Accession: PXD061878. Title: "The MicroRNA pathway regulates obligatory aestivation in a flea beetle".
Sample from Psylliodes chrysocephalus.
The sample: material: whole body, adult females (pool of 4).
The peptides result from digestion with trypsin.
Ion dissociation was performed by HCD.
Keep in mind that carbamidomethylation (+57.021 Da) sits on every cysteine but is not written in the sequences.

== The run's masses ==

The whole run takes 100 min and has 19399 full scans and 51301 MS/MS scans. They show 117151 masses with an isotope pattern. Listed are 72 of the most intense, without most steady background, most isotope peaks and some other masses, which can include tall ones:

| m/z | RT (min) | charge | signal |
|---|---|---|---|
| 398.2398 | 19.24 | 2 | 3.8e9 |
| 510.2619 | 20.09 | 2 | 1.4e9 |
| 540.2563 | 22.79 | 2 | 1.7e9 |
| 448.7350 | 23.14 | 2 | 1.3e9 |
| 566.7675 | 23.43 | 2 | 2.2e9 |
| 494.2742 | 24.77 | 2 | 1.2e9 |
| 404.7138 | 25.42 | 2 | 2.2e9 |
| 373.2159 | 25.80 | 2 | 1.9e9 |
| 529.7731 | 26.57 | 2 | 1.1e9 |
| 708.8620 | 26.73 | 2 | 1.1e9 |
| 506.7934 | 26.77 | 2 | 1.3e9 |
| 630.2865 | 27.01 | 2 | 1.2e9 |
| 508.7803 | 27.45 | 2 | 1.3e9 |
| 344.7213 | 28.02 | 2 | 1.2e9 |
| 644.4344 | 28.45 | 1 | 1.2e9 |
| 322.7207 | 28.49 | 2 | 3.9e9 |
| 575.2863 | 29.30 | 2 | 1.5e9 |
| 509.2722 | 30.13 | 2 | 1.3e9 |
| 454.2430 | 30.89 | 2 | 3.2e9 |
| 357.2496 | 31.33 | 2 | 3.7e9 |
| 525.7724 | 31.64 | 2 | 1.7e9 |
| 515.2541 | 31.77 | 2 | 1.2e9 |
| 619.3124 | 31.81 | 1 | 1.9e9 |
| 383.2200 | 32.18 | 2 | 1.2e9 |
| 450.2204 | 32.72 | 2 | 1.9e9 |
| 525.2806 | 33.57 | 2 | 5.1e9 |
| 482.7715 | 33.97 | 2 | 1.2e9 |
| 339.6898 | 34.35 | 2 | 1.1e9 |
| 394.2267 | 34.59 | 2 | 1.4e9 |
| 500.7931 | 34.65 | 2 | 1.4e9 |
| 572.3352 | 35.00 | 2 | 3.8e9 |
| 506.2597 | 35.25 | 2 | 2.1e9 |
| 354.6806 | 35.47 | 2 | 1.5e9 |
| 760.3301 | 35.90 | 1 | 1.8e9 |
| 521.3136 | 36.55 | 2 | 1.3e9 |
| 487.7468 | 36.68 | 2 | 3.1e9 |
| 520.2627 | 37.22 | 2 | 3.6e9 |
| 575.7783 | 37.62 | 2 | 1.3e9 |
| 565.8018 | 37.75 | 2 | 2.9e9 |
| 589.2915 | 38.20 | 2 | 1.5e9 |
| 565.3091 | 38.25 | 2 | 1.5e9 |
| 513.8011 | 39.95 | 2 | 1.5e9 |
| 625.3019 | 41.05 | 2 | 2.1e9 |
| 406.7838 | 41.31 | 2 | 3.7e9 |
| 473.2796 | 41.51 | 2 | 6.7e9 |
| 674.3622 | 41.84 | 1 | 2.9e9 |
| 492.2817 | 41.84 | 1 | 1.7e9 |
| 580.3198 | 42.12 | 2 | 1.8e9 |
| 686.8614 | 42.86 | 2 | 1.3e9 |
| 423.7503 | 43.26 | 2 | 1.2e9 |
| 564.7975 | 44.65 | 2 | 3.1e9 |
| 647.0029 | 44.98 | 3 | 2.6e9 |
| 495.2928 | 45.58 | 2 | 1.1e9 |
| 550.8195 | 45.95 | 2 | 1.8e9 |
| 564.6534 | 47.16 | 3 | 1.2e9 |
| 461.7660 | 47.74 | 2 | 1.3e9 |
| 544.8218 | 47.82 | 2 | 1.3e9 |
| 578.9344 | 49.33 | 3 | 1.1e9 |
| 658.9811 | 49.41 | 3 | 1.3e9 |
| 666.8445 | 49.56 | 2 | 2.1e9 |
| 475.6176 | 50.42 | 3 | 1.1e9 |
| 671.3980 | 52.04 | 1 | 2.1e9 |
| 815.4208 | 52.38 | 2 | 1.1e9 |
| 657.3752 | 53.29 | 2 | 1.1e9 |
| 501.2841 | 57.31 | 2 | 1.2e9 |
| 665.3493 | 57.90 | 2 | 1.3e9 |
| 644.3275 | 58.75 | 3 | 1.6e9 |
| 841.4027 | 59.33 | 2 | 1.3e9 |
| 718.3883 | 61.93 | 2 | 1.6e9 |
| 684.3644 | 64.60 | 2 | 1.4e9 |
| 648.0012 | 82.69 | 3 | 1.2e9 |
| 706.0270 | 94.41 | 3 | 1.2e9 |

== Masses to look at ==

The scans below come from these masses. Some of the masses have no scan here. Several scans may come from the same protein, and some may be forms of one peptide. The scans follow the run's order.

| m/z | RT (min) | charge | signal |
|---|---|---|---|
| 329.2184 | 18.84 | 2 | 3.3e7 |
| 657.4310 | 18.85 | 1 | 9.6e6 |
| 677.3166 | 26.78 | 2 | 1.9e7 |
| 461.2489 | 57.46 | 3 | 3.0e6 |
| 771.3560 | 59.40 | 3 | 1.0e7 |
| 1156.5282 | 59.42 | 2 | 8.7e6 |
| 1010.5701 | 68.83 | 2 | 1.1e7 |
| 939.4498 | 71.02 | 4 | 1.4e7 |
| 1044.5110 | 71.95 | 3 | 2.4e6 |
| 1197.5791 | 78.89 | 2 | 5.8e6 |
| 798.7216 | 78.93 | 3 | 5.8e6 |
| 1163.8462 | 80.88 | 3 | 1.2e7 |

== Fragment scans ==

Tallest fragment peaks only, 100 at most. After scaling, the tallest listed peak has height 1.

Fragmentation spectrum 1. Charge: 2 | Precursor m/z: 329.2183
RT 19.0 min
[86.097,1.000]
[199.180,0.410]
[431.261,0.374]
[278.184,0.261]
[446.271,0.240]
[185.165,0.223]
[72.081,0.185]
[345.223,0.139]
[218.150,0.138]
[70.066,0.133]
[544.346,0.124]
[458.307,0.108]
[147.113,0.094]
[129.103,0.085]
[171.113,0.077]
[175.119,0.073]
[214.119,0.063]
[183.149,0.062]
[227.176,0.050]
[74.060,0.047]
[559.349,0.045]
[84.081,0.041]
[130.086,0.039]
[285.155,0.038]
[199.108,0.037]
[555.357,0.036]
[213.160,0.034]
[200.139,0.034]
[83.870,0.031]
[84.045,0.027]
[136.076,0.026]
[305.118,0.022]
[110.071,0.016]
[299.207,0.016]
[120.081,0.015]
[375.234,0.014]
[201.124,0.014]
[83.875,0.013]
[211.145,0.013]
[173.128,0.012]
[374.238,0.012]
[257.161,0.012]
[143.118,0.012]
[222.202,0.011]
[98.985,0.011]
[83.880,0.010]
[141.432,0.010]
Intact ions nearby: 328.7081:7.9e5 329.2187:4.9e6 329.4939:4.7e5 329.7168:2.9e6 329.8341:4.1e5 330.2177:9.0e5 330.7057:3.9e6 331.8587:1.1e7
Peak annotations: y(1) +K (147.113), y(2) +A (218.150), y(4) +GV (374.238), y(5) +G (431.261), y(6) +L (544.346), b(2) +LL (227.176), y(1)-H2O (129.103), y(1)-NH3 (130.086), y(2)-H2O (200.139), y(2)-NH3 (201.124), y(3)-H2O (299.207), a(2) (199.180), int(LG-CO) (143.118), int(LG) (171.113), int(GGV) (214.119), int(GGVA) (285.155), imm(V) (72.081), imm(K-NH3) (84.081), imm(L/I) (86.097)
Shortlist:
1. LLGGVAK [85%]
Protein: Succinate dehydrogenase [ubiquinone] iron-sulfur subunit, mitochondrial (PSYICH_LOCUS3738, A0A9P0CM05)

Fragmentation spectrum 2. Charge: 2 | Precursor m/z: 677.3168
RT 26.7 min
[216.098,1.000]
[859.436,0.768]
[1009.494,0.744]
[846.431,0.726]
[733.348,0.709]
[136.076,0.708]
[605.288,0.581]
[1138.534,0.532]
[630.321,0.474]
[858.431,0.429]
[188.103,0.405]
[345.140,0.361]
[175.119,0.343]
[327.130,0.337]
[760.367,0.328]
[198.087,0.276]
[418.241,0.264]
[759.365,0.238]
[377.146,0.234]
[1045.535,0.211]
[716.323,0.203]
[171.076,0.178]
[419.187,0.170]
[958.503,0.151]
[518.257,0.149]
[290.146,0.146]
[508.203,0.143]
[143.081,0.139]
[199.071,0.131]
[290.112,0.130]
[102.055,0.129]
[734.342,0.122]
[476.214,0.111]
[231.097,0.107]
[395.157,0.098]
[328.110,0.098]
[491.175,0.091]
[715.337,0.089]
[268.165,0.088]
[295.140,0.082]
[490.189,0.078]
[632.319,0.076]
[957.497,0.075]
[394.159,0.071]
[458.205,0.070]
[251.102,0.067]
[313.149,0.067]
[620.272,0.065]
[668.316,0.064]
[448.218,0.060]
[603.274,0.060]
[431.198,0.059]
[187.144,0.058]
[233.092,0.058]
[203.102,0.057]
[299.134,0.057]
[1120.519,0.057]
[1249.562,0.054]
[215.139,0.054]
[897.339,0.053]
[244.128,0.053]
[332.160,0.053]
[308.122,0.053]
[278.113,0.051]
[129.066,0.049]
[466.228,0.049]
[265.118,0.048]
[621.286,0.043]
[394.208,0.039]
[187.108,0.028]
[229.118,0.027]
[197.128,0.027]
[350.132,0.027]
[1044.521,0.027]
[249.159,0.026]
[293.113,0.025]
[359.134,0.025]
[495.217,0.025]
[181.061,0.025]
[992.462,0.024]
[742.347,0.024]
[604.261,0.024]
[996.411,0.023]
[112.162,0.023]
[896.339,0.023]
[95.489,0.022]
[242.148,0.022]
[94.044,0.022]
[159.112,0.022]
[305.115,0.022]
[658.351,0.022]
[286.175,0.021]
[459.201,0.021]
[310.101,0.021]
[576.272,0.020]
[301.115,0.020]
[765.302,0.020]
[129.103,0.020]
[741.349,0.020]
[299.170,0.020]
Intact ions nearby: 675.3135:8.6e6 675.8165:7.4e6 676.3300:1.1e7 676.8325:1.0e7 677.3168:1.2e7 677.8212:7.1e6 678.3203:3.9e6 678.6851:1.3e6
Peak annotations: y(1) +R (175.119), y(2) +D (290.146), y(3) +E (419.187), y(4) +V (518.257), y(5) +S (605.288), y(6) +Q (733.348), y(7) +L (846.431), y(8) +Y (1009.494), y(9) +E (1138.534), b(2) +NT (216.098), b(3) +E (345.140), b(4) +Y (508.203), b(5) +L (621.286), y(6)-H2O (715.337), y(6)-NH3 (716.323), y(8)-NH3 (992.462), y(9)-H2O (1120.519), b(2)-H2O (198.087), b(2)-NH3 (199.071), b(3)-H2O (327.130), b(3)-NH3 (328.110), b(4)-H2O (490.189), b(4)-NH3 (491.175), b(5)-H2O (603.274), b(5)-NH3 (604.261), a(2) (188.103), precursor-H2O++ (668.316), int(SV-CO) (159.112), int(SV) (187.108), int(TE-CO) (203.102), int(VE) (229.118), int(TE) (231.097), int(LQ) (242.148), int(EY-CO) (265.118), int(EY) (293.113), int(TEY) (394.159), imm(E) (102.055), imm(Y) (136.076)
Shortlist:
1. NTEYLQSVEDR [99%]
Protein: Succinate dehydrogenase [ubiquinone] iron-sulfur subunit, mitochondrial (PSYICH_LOCUS3738, A0A9P0CM05)

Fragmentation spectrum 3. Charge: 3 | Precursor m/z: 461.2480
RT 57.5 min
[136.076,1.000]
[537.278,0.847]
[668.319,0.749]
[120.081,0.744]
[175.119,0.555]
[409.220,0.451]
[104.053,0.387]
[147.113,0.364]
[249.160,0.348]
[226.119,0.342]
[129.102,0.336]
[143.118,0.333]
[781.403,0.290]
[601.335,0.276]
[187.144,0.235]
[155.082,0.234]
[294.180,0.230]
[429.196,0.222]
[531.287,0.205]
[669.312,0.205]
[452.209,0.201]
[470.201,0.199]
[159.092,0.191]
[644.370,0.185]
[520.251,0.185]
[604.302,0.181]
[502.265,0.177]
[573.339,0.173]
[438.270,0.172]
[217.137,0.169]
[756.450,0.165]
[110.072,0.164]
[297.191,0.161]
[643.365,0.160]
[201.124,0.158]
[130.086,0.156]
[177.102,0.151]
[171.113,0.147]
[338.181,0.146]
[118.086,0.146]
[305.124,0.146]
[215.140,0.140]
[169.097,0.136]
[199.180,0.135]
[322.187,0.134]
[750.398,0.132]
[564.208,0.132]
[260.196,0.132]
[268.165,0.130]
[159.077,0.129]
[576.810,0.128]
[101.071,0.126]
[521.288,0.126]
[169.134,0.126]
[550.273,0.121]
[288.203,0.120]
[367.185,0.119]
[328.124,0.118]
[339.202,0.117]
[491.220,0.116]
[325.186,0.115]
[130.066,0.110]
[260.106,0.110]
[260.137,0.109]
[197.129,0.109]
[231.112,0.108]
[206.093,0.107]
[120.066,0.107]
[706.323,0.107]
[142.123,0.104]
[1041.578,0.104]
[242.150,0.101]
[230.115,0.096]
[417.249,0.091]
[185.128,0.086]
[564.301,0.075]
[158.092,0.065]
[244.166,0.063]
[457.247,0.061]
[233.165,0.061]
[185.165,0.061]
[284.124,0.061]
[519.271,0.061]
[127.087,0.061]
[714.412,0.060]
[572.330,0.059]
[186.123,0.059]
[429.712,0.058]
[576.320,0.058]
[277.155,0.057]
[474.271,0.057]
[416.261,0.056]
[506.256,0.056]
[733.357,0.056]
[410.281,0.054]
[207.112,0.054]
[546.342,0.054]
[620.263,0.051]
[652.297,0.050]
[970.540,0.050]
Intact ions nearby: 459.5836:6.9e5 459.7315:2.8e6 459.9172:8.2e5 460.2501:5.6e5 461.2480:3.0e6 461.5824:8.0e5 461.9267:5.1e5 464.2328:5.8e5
Peak annotations: y(1) +R (175.119), y(2) +Y (338.181), y(3) +A (409.220), y(4) +Q (537.278), y(5) +M (668.319), y(6) +L (781.403), b(2) +YL (277.155), b(5) +GPA (502.265), b(6) +V (601.335), b(7) +L (714.412), y(1)-NH3 (158.092), y(4)-H2O (519.271), y(4)-NH3 (520.251), a(2) (249.160), a(5) (474.271), a(6) (573.339), int(GPA) (226.119), int(LGP) (268.165), int(GPAV) (325.186), int(LGPA) (339.202), imm(Q) (101.071), imm(M) (104.053), imm(Y) (136.076)
Shortlist:
1. YLGPAVLMQAYR [99%]
Protein: Succinate dehydrogenase [ubiquinone] iron-sulfur subunit, mitochondrial (PSYICH_LOCUS3738, A0A9P0CM05)

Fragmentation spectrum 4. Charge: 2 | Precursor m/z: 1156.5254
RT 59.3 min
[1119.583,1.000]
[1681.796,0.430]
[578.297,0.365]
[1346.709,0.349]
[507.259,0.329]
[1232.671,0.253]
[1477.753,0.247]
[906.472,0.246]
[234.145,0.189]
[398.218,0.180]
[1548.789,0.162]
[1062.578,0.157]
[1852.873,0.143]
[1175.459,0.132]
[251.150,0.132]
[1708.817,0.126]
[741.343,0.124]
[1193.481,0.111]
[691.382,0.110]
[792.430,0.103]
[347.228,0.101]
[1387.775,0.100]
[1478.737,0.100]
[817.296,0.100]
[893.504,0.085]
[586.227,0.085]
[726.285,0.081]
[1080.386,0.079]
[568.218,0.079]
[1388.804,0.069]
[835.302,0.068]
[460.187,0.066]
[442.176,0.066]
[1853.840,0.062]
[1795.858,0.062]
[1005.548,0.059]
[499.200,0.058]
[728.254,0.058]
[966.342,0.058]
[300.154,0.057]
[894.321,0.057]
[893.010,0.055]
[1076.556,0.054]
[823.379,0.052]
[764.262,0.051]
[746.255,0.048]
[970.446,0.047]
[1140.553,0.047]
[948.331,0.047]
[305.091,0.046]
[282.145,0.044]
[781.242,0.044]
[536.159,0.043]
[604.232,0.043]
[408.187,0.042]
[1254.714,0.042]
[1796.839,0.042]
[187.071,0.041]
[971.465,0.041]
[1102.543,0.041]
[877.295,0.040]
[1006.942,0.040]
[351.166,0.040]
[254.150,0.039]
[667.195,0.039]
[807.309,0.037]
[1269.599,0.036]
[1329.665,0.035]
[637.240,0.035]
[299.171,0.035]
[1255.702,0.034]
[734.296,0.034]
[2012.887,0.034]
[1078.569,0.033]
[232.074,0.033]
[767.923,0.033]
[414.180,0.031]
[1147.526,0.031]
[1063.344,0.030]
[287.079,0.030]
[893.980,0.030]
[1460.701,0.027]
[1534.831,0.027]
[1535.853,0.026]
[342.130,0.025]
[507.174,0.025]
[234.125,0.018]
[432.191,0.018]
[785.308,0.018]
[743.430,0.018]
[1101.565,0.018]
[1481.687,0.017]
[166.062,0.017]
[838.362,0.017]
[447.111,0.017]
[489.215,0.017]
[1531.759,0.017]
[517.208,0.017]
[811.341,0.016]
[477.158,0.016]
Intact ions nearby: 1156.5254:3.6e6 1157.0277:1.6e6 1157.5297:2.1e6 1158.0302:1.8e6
Peak annotations: y(2) +SK (234.145), y(3) +I (347.228), y(4) +C (507.259), y(5) +A (578.297), y(6) +L (691.382), y(7) +T (792.430), y(8) +N (906.472), y(9) +V (1005.548), y(11) +GG (1119.583), y(12) +I (1232.671), y(13) +N (1346.709), y(14) +M (1477.753), y(15) +A (1548.789), y(16) +C (1708.817), y(17) +S (1795.858), y(18) +G (1852.873), y(19) +C (2012.887), b(2) +EG (187.071), b(3) +I (300.154), b(4) +C (460.187), b(5) +G (517.208), b(7) +SC (764.262), b(8) +A (835.302), b(9) +M (966.342), b(10) +N (1080.386), b(11) +I (1193.481), y(11)-H2O (1101.565), y(15)-NH3 (1531.759), b(3)-H2O (282.145), b(4)-H2O (442.176), b(5)-H2O (499.200), b(6)-H2O (586.227), b(7)-H2O (746.255), b(8)-H2O (817.296), b(9)-H2O (948.331), b(11)-H2O (1175.459), a(4) (432.191), a(5) (489.215), a(8) (807.309), precursor-H2O++ (1147.526), int(CA) (232.074), int(CGS-H2O) (287.079), int(CGS) (305.091), int(CAMN) (477.158)
Shortlist:
1. EGICGSCAMNIGGVNTLACISK [99%]
Protein: Succinate dehydrogenase [ubiquinone] iron-sulfur subunit, mitochondrial (PSYICH_LOCUS3738, A0A9P0CM05)

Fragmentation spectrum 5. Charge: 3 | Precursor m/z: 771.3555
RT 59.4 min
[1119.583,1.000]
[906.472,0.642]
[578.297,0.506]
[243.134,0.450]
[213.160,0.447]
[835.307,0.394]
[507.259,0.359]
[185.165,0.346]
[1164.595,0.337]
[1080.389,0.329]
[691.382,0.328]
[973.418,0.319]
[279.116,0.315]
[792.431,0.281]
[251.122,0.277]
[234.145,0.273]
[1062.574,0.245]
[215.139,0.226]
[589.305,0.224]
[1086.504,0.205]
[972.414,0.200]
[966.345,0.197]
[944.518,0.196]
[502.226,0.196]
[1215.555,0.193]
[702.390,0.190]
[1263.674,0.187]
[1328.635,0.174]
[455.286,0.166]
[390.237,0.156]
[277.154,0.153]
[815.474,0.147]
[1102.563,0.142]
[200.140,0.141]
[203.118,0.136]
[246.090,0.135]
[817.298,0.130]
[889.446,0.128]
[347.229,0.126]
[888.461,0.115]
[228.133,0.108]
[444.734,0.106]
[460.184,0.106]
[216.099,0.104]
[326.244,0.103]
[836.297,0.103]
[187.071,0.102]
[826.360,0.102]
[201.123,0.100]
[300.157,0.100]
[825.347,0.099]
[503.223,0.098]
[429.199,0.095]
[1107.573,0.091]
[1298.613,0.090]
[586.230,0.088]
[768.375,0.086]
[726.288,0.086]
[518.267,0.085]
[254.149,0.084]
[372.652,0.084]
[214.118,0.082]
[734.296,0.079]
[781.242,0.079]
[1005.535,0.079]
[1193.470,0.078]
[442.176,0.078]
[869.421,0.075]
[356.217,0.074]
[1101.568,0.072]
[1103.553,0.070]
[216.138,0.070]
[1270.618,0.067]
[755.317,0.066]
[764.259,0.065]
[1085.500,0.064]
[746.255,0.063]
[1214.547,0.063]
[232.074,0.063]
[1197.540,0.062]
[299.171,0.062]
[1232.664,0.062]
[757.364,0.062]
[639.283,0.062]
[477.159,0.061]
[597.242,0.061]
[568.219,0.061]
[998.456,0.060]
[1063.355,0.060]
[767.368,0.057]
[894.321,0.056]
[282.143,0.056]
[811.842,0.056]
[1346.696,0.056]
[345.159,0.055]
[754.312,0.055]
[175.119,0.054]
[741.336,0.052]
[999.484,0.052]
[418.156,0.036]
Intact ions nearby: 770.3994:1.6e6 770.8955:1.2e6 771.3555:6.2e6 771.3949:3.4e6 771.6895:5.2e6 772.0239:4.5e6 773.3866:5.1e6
The same neutral mass as scan 4, in a different charge state and at about the same time. Shared peaks include scan 4's y(5), y(6), y(7), y(8), y(9), y(11), y(12) and y(13).
Peak annotations: y(2) +SK (234.145), y(3) +I (347.229), y(4) +C (507.259), y(5) +A (578.297), y(6) +L (691.382), y(7) +T (792.431), y(8) +N (906.472), y(9) +V (1005.535), y(10) +G (1062.574), y(11) +G (1119.583), y(12) +I (1232.664), y(13) +N (1346.696), b(2) +EG (187.071), b(3) +I (300.157), b(4) +C (460.184), b(7) +GSC (764.259), b(8) +A (835.307), b(9) +M (966.345), b(10) +N (1080.389), b(11) +I (1193.470), y(2)-H2O (216.138), y(8)-H2O (888.461), y(8)-NH3 (889.446), y(8)-H2O++ (444.734), y(11)-H2O (1101.568), y(11)-NH3 (1102.563), y(19)-NH3++ (998.456), b(3)-H2O (282.143), b(4)-H2O (442.176), b(6)-H2O (586.230), b(7)-H2O (746.255), b(8)-H2O (817.298), b(10)-NH3 (1063.355), int(NI-CO) (200.140), int(IS) (201.123), int(VN) (214.118), int(TL) (215.139), int(NT) (216.099), int(NI) (228.133), int(CA) (232.074), int(MN) (246.090), int(LAC) (345.159), int(CAMN) (477.159)
Shortlist:
1. EGICGSCAMNIGGVNTLACISK [99%]
Protein: Succinate dehydrogenase [ubiquinone] iron-sulfur subunit, mitochondrial (PSYICH_LOCUS3738, A0A9P0CM05)
Probable second peptide in the scan: FMVGYELLAQSQR, 2+, precursor 771.39. Ions: y(1) (175.119), b(2) (279.116), y(4) (518.267), y(5) (589.305), y(6) (702.390), y(7) (815.474), y(8) (944.518), y(9) (1107.573), y(10) (1164.595), y(11) (1263.674)

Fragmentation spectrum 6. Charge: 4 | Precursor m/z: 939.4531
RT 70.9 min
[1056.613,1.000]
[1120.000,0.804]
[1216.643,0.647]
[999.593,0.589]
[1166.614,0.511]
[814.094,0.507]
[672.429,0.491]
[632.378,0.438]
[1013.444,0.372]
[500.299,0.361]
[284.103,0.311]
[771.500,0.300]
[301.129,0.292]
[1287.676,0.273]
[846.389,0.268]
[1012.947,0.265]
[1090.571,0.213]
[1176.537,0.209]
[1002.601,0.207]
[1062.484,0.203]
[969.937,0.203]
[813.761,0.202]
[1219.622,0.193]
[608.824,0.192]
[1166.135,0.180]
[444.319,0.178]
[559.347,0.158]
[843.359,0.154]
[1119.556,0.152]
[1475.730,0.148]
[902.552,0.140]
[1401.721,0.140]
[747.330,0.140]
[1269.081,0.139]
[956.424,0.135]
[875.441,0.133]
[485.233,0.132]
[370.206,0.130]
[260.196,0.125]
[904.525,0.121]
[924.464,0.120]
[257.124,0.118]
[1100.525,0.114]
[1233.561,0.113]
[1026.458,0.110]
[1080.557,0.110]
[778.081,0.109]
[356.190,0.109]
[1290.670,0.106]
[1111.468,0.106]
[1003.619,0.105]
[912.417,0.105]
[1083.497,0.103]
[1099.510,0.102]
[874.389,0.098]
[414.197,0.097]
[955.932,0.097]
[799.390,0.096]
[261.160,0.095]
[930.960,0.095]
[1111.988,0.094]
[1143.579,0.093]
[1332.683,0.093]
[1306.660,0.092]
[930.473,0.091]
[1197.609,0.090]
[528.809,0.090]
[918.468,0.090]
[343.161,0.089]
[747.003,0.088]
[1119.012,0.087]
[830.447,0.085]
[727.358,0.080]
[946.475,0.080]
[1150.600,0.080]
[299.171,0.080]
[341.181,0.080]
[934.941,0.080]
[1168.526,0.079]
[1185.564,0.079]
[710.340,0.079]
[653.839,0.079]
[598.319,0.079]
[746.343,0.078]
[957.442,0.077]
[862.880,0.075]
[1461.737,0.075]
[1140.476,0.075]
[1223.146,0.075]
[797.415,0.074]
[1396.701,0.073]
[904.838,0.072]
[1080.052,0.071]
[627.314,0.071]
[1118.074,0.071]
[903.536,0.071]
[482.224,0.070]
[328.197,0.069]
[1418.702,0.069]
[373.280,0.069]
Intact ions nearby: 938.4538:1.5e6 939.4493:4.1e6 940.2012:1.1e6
Peak annotations: y(2) +IK (260.196), y(3) +L (373.280), y(4) +A (444.319), y(5) +D (559.347), y(6) +L (672.429), y(7) +V (771.500), y(8) +M (902.552), y(9) +P (999.593), y(9)++ (500.299), y(10) +G (1056.613), y(10)++ (528.809), y(11) +C (1216.643), y(11)++ (608.824), y(12) +A (1287.676), y(13) +N (1401.721), b(2) +WN (301.129), b(7) (843.359), b(9) +QK (1099.510), b(14)++ (874.389), b(15)++ +Y (955.932), b(16)++ +N (1012.947), b(17)++ +V (1062.484), b(18)++ +D (1120.000), b(18)+++ (747.003), b(19)++ +L (1176.537), b(20)++ +N (1233.561), b(21)++ +A (1269.081), b(21)+++ (846.389), b(2)-NH3 (284.103), b(18)-NH3++ (1111.468), int(LNA) (299.171), int(PDK) (341.181), int(DLN) (343.161), int(DLNA) (414.197), int(PMVLDA) (627.314), b(16)++ iso1 (1013.444)
Shortlist:
1. WNPDKSDQKPYMQEYNVDLNACGPMVLDALIK as its M+2 isotope [99%]
Protein: Succinate dehydrogenase [ubiquinone] iron-sulfur subunit, mitochondrial (PSYICH_LOCUS3738, A0A9P0CM05)

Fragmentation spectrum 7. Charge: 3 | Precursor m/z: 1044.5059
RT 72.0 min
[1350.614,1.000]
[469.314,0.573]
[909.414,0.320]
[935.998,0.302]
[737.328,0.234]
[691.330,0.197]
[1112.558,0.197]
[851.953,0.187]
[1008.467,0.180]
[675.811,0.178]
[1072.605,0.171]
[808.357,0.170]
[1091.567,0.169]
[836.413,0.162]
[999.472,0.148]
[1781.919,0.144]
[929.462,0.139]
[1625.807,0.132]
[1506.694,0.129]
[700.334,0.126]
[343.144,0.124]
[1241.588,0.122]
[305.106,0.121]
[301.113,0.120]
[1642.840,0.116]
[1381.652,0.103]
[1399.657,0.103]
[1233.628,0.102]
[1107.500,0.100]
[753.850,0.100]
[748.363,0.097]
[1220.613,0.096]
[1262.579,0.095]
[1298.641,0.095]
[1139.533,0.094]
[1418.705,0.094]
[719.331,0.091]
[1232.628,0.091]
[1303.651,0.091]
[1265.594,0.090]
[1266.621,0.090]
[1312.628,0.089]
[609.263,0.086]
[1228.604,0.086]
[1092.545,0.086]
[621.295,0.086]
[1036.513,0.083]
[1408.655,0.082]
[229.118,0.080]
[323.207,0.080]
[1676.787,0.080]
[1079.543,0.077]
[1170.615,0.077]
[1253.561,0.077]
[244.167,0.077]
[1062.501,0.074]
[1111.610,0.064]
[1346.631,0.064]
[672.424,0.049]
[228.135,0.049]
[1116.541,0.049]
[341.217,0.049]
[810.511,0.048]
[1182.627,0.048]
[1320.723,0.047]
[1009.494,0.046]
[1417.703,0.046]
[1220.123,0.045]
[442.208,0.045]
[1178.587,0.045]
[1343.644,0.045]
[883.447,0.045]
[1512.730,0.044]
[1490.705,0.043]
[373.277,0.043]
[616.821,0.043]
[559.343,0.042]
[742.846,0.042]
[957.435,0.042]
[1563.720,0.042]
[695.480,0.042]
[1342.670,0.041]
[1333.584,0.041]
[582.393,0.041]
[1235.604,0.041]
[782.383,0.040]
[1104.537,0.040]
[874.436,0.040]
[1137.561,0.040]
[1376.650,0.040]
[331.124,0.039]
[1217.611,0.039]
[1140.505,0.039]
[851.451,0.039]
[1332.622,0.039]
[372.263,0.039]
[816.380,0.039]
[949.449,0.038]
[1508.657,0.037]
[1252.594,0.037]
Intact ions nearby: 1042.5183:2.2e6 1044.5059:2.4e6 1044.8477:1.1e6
Peak annotations: y(3) +LIK (373.277), y(5) +DA (559.343), y(6) +L (672.424), y(10) (1072.605), y(11) +C (1232.628), y(11)++ (616.821), y(12) +A (1303.651), y(13) +N (1417.703), y(24)++ (1399.657), b(3) +SDQ (331.124), b(6) +KPY (719.331), y(26)-NH3++ (1512.730), y(11) iso1 (1233.628), y(13) iso1 (1418.705)
Shortlist:
1. SDQKPYMQEYNVDLNACGPM(ox)VLDALIK as its M+3 isotope [80%]
Protein: Succinate dehydrogenase [ubiquinone] iron-sulfur subunit, mitochondrial (PSYICH_LOCUS3738, A0A9P0CM05), if the peptide is right

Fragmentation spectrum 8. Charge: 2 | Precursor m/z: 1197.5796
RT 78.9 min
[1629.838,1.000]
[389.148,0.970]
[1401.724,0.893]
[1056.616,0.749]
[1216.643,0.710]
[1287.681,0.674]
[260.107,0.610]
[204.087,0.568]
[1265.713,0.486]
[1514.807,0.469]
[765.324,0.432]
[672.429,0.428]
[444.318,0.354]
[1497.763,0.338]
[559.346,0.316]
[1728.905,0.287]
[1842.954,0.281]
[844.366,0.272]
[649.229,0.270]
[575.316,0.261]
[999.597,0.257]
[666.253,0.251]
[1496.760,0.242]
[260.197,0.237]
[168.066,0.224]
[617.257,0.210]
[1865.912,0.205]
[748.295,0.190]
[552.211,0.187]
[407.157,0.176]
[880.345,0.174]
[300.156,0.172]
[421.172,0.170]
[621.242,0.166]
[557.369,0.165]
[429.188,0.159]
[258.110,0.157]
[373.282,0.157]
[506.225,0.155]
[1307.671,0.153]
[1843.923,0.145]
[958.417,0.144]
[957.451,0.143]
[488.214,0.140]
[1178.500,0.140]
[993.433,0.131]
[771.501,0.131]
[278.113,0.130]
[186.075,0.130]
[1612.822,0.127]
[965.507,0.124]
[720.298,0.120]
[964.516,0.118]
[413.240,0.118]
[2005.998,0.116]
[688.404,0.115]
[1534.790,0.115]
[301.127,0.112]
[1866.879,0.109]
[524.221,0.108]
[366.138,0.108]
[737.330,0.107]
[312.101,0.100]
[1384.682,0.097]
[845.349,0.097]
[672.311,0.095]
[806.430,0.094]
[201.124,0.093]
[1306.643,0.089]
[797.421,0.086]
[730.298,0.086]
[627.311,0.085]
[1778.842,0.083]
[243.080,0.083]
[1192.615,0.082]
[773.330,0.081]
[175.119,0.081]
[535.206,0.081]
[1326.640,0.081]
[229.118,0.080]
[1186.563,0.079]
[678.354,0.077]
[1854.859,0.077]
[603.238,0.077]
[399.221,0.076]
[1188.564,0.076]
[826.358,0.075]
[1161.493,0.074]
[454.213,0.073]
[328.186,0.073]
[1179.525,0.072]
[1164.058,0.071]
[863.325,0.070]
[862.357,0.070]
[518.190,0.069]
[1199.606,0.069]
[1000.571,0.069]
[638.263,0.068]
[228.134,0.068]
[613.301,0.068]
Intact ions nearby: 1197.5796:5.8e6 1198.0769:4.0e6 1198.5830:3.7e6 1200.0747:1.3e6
Peak annotations: y(2) +IK (260.197), y(3) +L (373.282), y(4) +A (444.318), y(5) +D (559.346), y(6) +L (672.429), y(7) +V (771.501), y(9) +PM (999.597), y(10) +G (1056.616), y(11) +C (1216.643), y(12) +A (1287.681), y(13) +N (1401.724), y(14) +L (1514.807), y(15) +D (1629.838), y(16) +V (1728.905), y(17) +N (1842.954), y(18) +Y (2005.998), b(2) +MQ (260.107), b(3) +E (389.148), b(4) +Y (552.211), b(5) +N (666.253), b(6) +V (765.324), b(7) +D (880.345), b(8) +L (993.433), y(11)-NH3 (1199.606), y(13)-NH3 (1384.682), y(15)-NH3 (1612.822), b(2)-NH3 (243.080), b(5)-NH3 (649.229), b(6)-NH3 (748.295), b(7)-NH3 (863.325), b(10)-NH3 (1161.493), a(4) (524.221), a(5) (638.263), a(6) (737.330), precursor-H2O++ (1188.564), int(DL-CO) (201.124), int(LN) (228.134), int(DL) (229.118), int(QE) (258.110), int(YN) (278.113), int(LDA) (300.156), int(VDL) (328.186), int(VLDA) (399.221), int(EYN) (407.157), int(LDAL) (413.240), int(QEY) (421.172), int(EYNV) (506.225)
Shortlist:
1. MQEYNVDLNACGPMVLDALIK [99%]
Protein: Succinate dehydrogenase [ubiquinone] iron-sulfur subunit, mitochondrial (PSYICH_LOCUS3738, A0A9P0CM05)

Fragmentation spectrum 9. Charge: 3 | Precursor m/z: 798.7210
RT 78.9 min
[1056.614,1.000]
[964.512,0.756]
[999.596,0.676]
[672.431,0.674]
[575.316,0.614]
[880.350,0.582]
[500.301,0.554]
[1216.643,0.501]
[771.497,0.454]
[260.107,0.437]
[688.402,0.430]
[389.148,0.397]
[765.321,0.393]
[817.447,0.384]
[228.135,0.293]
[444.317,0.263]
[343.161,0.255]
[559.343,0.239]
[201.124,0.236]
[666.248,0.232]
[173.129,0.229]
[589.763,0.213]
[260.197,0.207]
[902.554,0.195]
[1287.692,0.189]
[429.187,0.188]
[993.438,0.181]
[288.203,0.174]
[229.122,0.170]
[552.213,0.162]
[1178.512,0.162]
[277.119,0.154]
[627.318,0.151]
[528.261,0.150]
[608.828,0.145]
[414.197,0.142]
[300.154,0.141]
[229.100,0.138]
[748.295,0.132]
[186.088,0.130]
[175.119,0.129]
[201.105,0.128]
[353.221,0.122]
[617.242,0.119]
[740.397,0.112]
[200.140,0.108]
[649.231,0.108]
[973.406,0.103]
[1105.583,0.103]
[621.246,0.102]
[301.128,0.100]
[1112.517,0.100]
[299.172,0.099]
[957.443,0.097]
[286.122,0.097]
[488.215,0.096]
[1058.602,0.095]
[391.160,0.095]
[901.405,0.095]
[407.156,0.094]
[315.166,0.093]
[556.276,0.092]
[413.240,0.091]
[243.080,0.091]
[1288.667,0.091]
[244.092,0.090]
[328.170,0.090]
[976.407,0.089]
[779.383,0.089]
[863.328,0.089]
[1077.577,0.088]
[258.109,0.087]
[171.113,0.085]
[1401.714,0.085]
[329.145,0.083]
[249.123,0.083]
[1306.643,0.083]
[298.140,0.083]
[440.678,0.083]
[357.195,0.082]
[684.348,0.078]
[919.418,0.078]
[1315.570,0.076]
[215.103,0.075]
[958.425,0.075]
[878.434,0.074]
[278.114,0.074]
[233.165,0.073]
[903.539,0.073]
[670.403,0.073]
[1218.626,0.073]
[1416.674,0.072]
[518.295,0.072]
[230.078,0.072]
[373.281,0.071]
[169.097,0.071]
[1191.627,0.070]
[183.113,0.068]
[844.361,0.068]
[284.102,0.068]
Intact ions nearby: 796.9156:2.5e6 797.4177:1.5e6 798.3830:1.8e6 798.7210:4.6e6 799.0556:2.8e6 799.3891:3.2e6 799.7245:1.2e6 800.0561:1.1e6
The same neutral mass as scan 8, in a different charge state and at about the same time. Shared peaks include scan 8's y(5), y(6), y(7), y(9), y(10), y(11), y(12) and y(13).
Peak annotations: y(2) +IK (260.197), y(3) +L (373.281), y(4) +A (444.317), y(5) +D (559.343), y(6) +L (672.431), y(7) +V (771.497), y(8) +M (902.554), y(9) +P (999.596), y(9)++ (500.301), y(10) +G (1056.614), y(11) +C (1216.643), y(11)++ (608.828), y(12) +A (1287.692), y(13) +N (1401.714), b(2) +MQ (260.107), b(3) +E (389.148), b(4) +Y (552.213), b(5) +N (666.248), b(6) +V (765.321), b(7) +D (880.350), b(8) +L (993.438), b(10) +NA (1178.512), b(2)-NH3 (243.080), b(5)-NH3 (649.231), b(6)-NH3 (748.295), b(7)-NH3 (863.328), b(8)-NH3 (976.407), int(NA) (186.088), int(LN-CO) (200.140), int(PM-CO) (201.105), int(VD) (215.103), int(LN) (228.135), int(PM) (229.100), int(QE) (258.109), int(YN) (278.114), int(GPM) (286.122), int(LNA) (299.172), int(LDA) (300.154), int(PMV) (328.170), int(NVD) (329.145), int(DLN) (343.161), int(EYN) (407.156), int(LDAL) (413.240), int(DLNA) (414.197), int(PMVLD) (556.276), int(PMVLDA) (627.318)
Shortlist:
1. MQEYNVDLNACGPMVLDALIK [99%]
Protein: Succinate dehydrogenase [ubiquinone] iron-sulfur subunit, mitochondrial (PSYICH_LOCUS3738, A0A9P0CM05)

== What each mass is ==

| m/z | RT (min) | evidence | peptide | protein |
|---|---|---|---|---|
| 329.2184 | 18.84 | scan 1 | LLGGVAK | Succinate dehydrogenase [ubiquinone] iron-sulfur subunit, mitochondrial (A0A9P0CM05) |
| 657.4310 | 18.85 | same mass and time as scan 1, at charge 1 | LLGGVAK | Succinate dehydrogenase [ubiquinone] iron-sulfur subunit, mitochondrial (A0A9P0CM05) |
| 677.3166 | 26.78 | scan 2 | NTEYLQSVEDR | Succinate dehydrogenase [ubiquinone] iron-sulfur subunit, mitochondrial (A0A9P0CM05) |
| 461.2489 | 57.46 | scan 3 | YLGPAVLMQAYR | Succinate dehydrogenase [ubiquinone] iron-sulfur subunit, mitochondrial (A0A9P0CM05) |
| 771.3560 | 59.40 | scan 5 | EGICGSCAMNIGGVNTLACISK | Succinate dehydrogenase [ubiquinone] iron-sulfur subunit, mitochondrial (A0A9P0CM05) |
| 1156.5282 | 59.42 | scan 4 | EGICGSCAMNIGGVNTLACISK | Succinate dehydrogenase [ubiquinone] iron-sulfur subunit, mitochondrial (A0A9P0CM05) |
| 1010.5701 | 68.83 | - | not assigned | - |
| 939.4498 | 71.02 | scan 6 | WNPDKSDQKPYMQEYNVDLNACGPMVLDALIK as its M+2 isotope | Succinate dehydrogenase [ubiquinone] iron-sulfur subunit, mitochondrial (A0A9P0CM05) |
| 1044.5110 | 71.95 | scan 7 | SDQKPYMQEYNVDLNACGPM(ox)VLDALIK as its M+3 isotope (uncertain) | Succinate dehydrogenase [ubiquinone] iron-sulfur subunit, mitochondrial (A0A9P0CM05), if the peptide is right |
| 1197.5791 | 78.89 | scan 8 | MQEYNVDLNACGPMVLDALIK | Succinate dehydrogenase [ubiquinone] iron-sulfur subunit, mitochondrial (A0A9P0CM05) |
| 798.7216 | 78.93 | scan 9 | MQEYNVDLNACGPMVLDALIK | Succinate dehydrogenase [ubiquinone] iron-sulfur subunit, mitochondrial (A0A9P0CM05) |
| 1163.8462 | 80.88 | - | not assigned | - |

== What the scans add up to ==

- Scans 1, 2, 3, 4, 5, 6, 8 and 9: 6 peptides of Succinate dehydrogenase [ubiquinone] iron-sulfur subunit, mitochondrial (PSYICH_LOCUS3738, A0A9P0CM05). These scans cover residues 49-80, 97-118, 168-178, 207-218 and 270-276 of its 286 residues. Scan 7 may belong here too.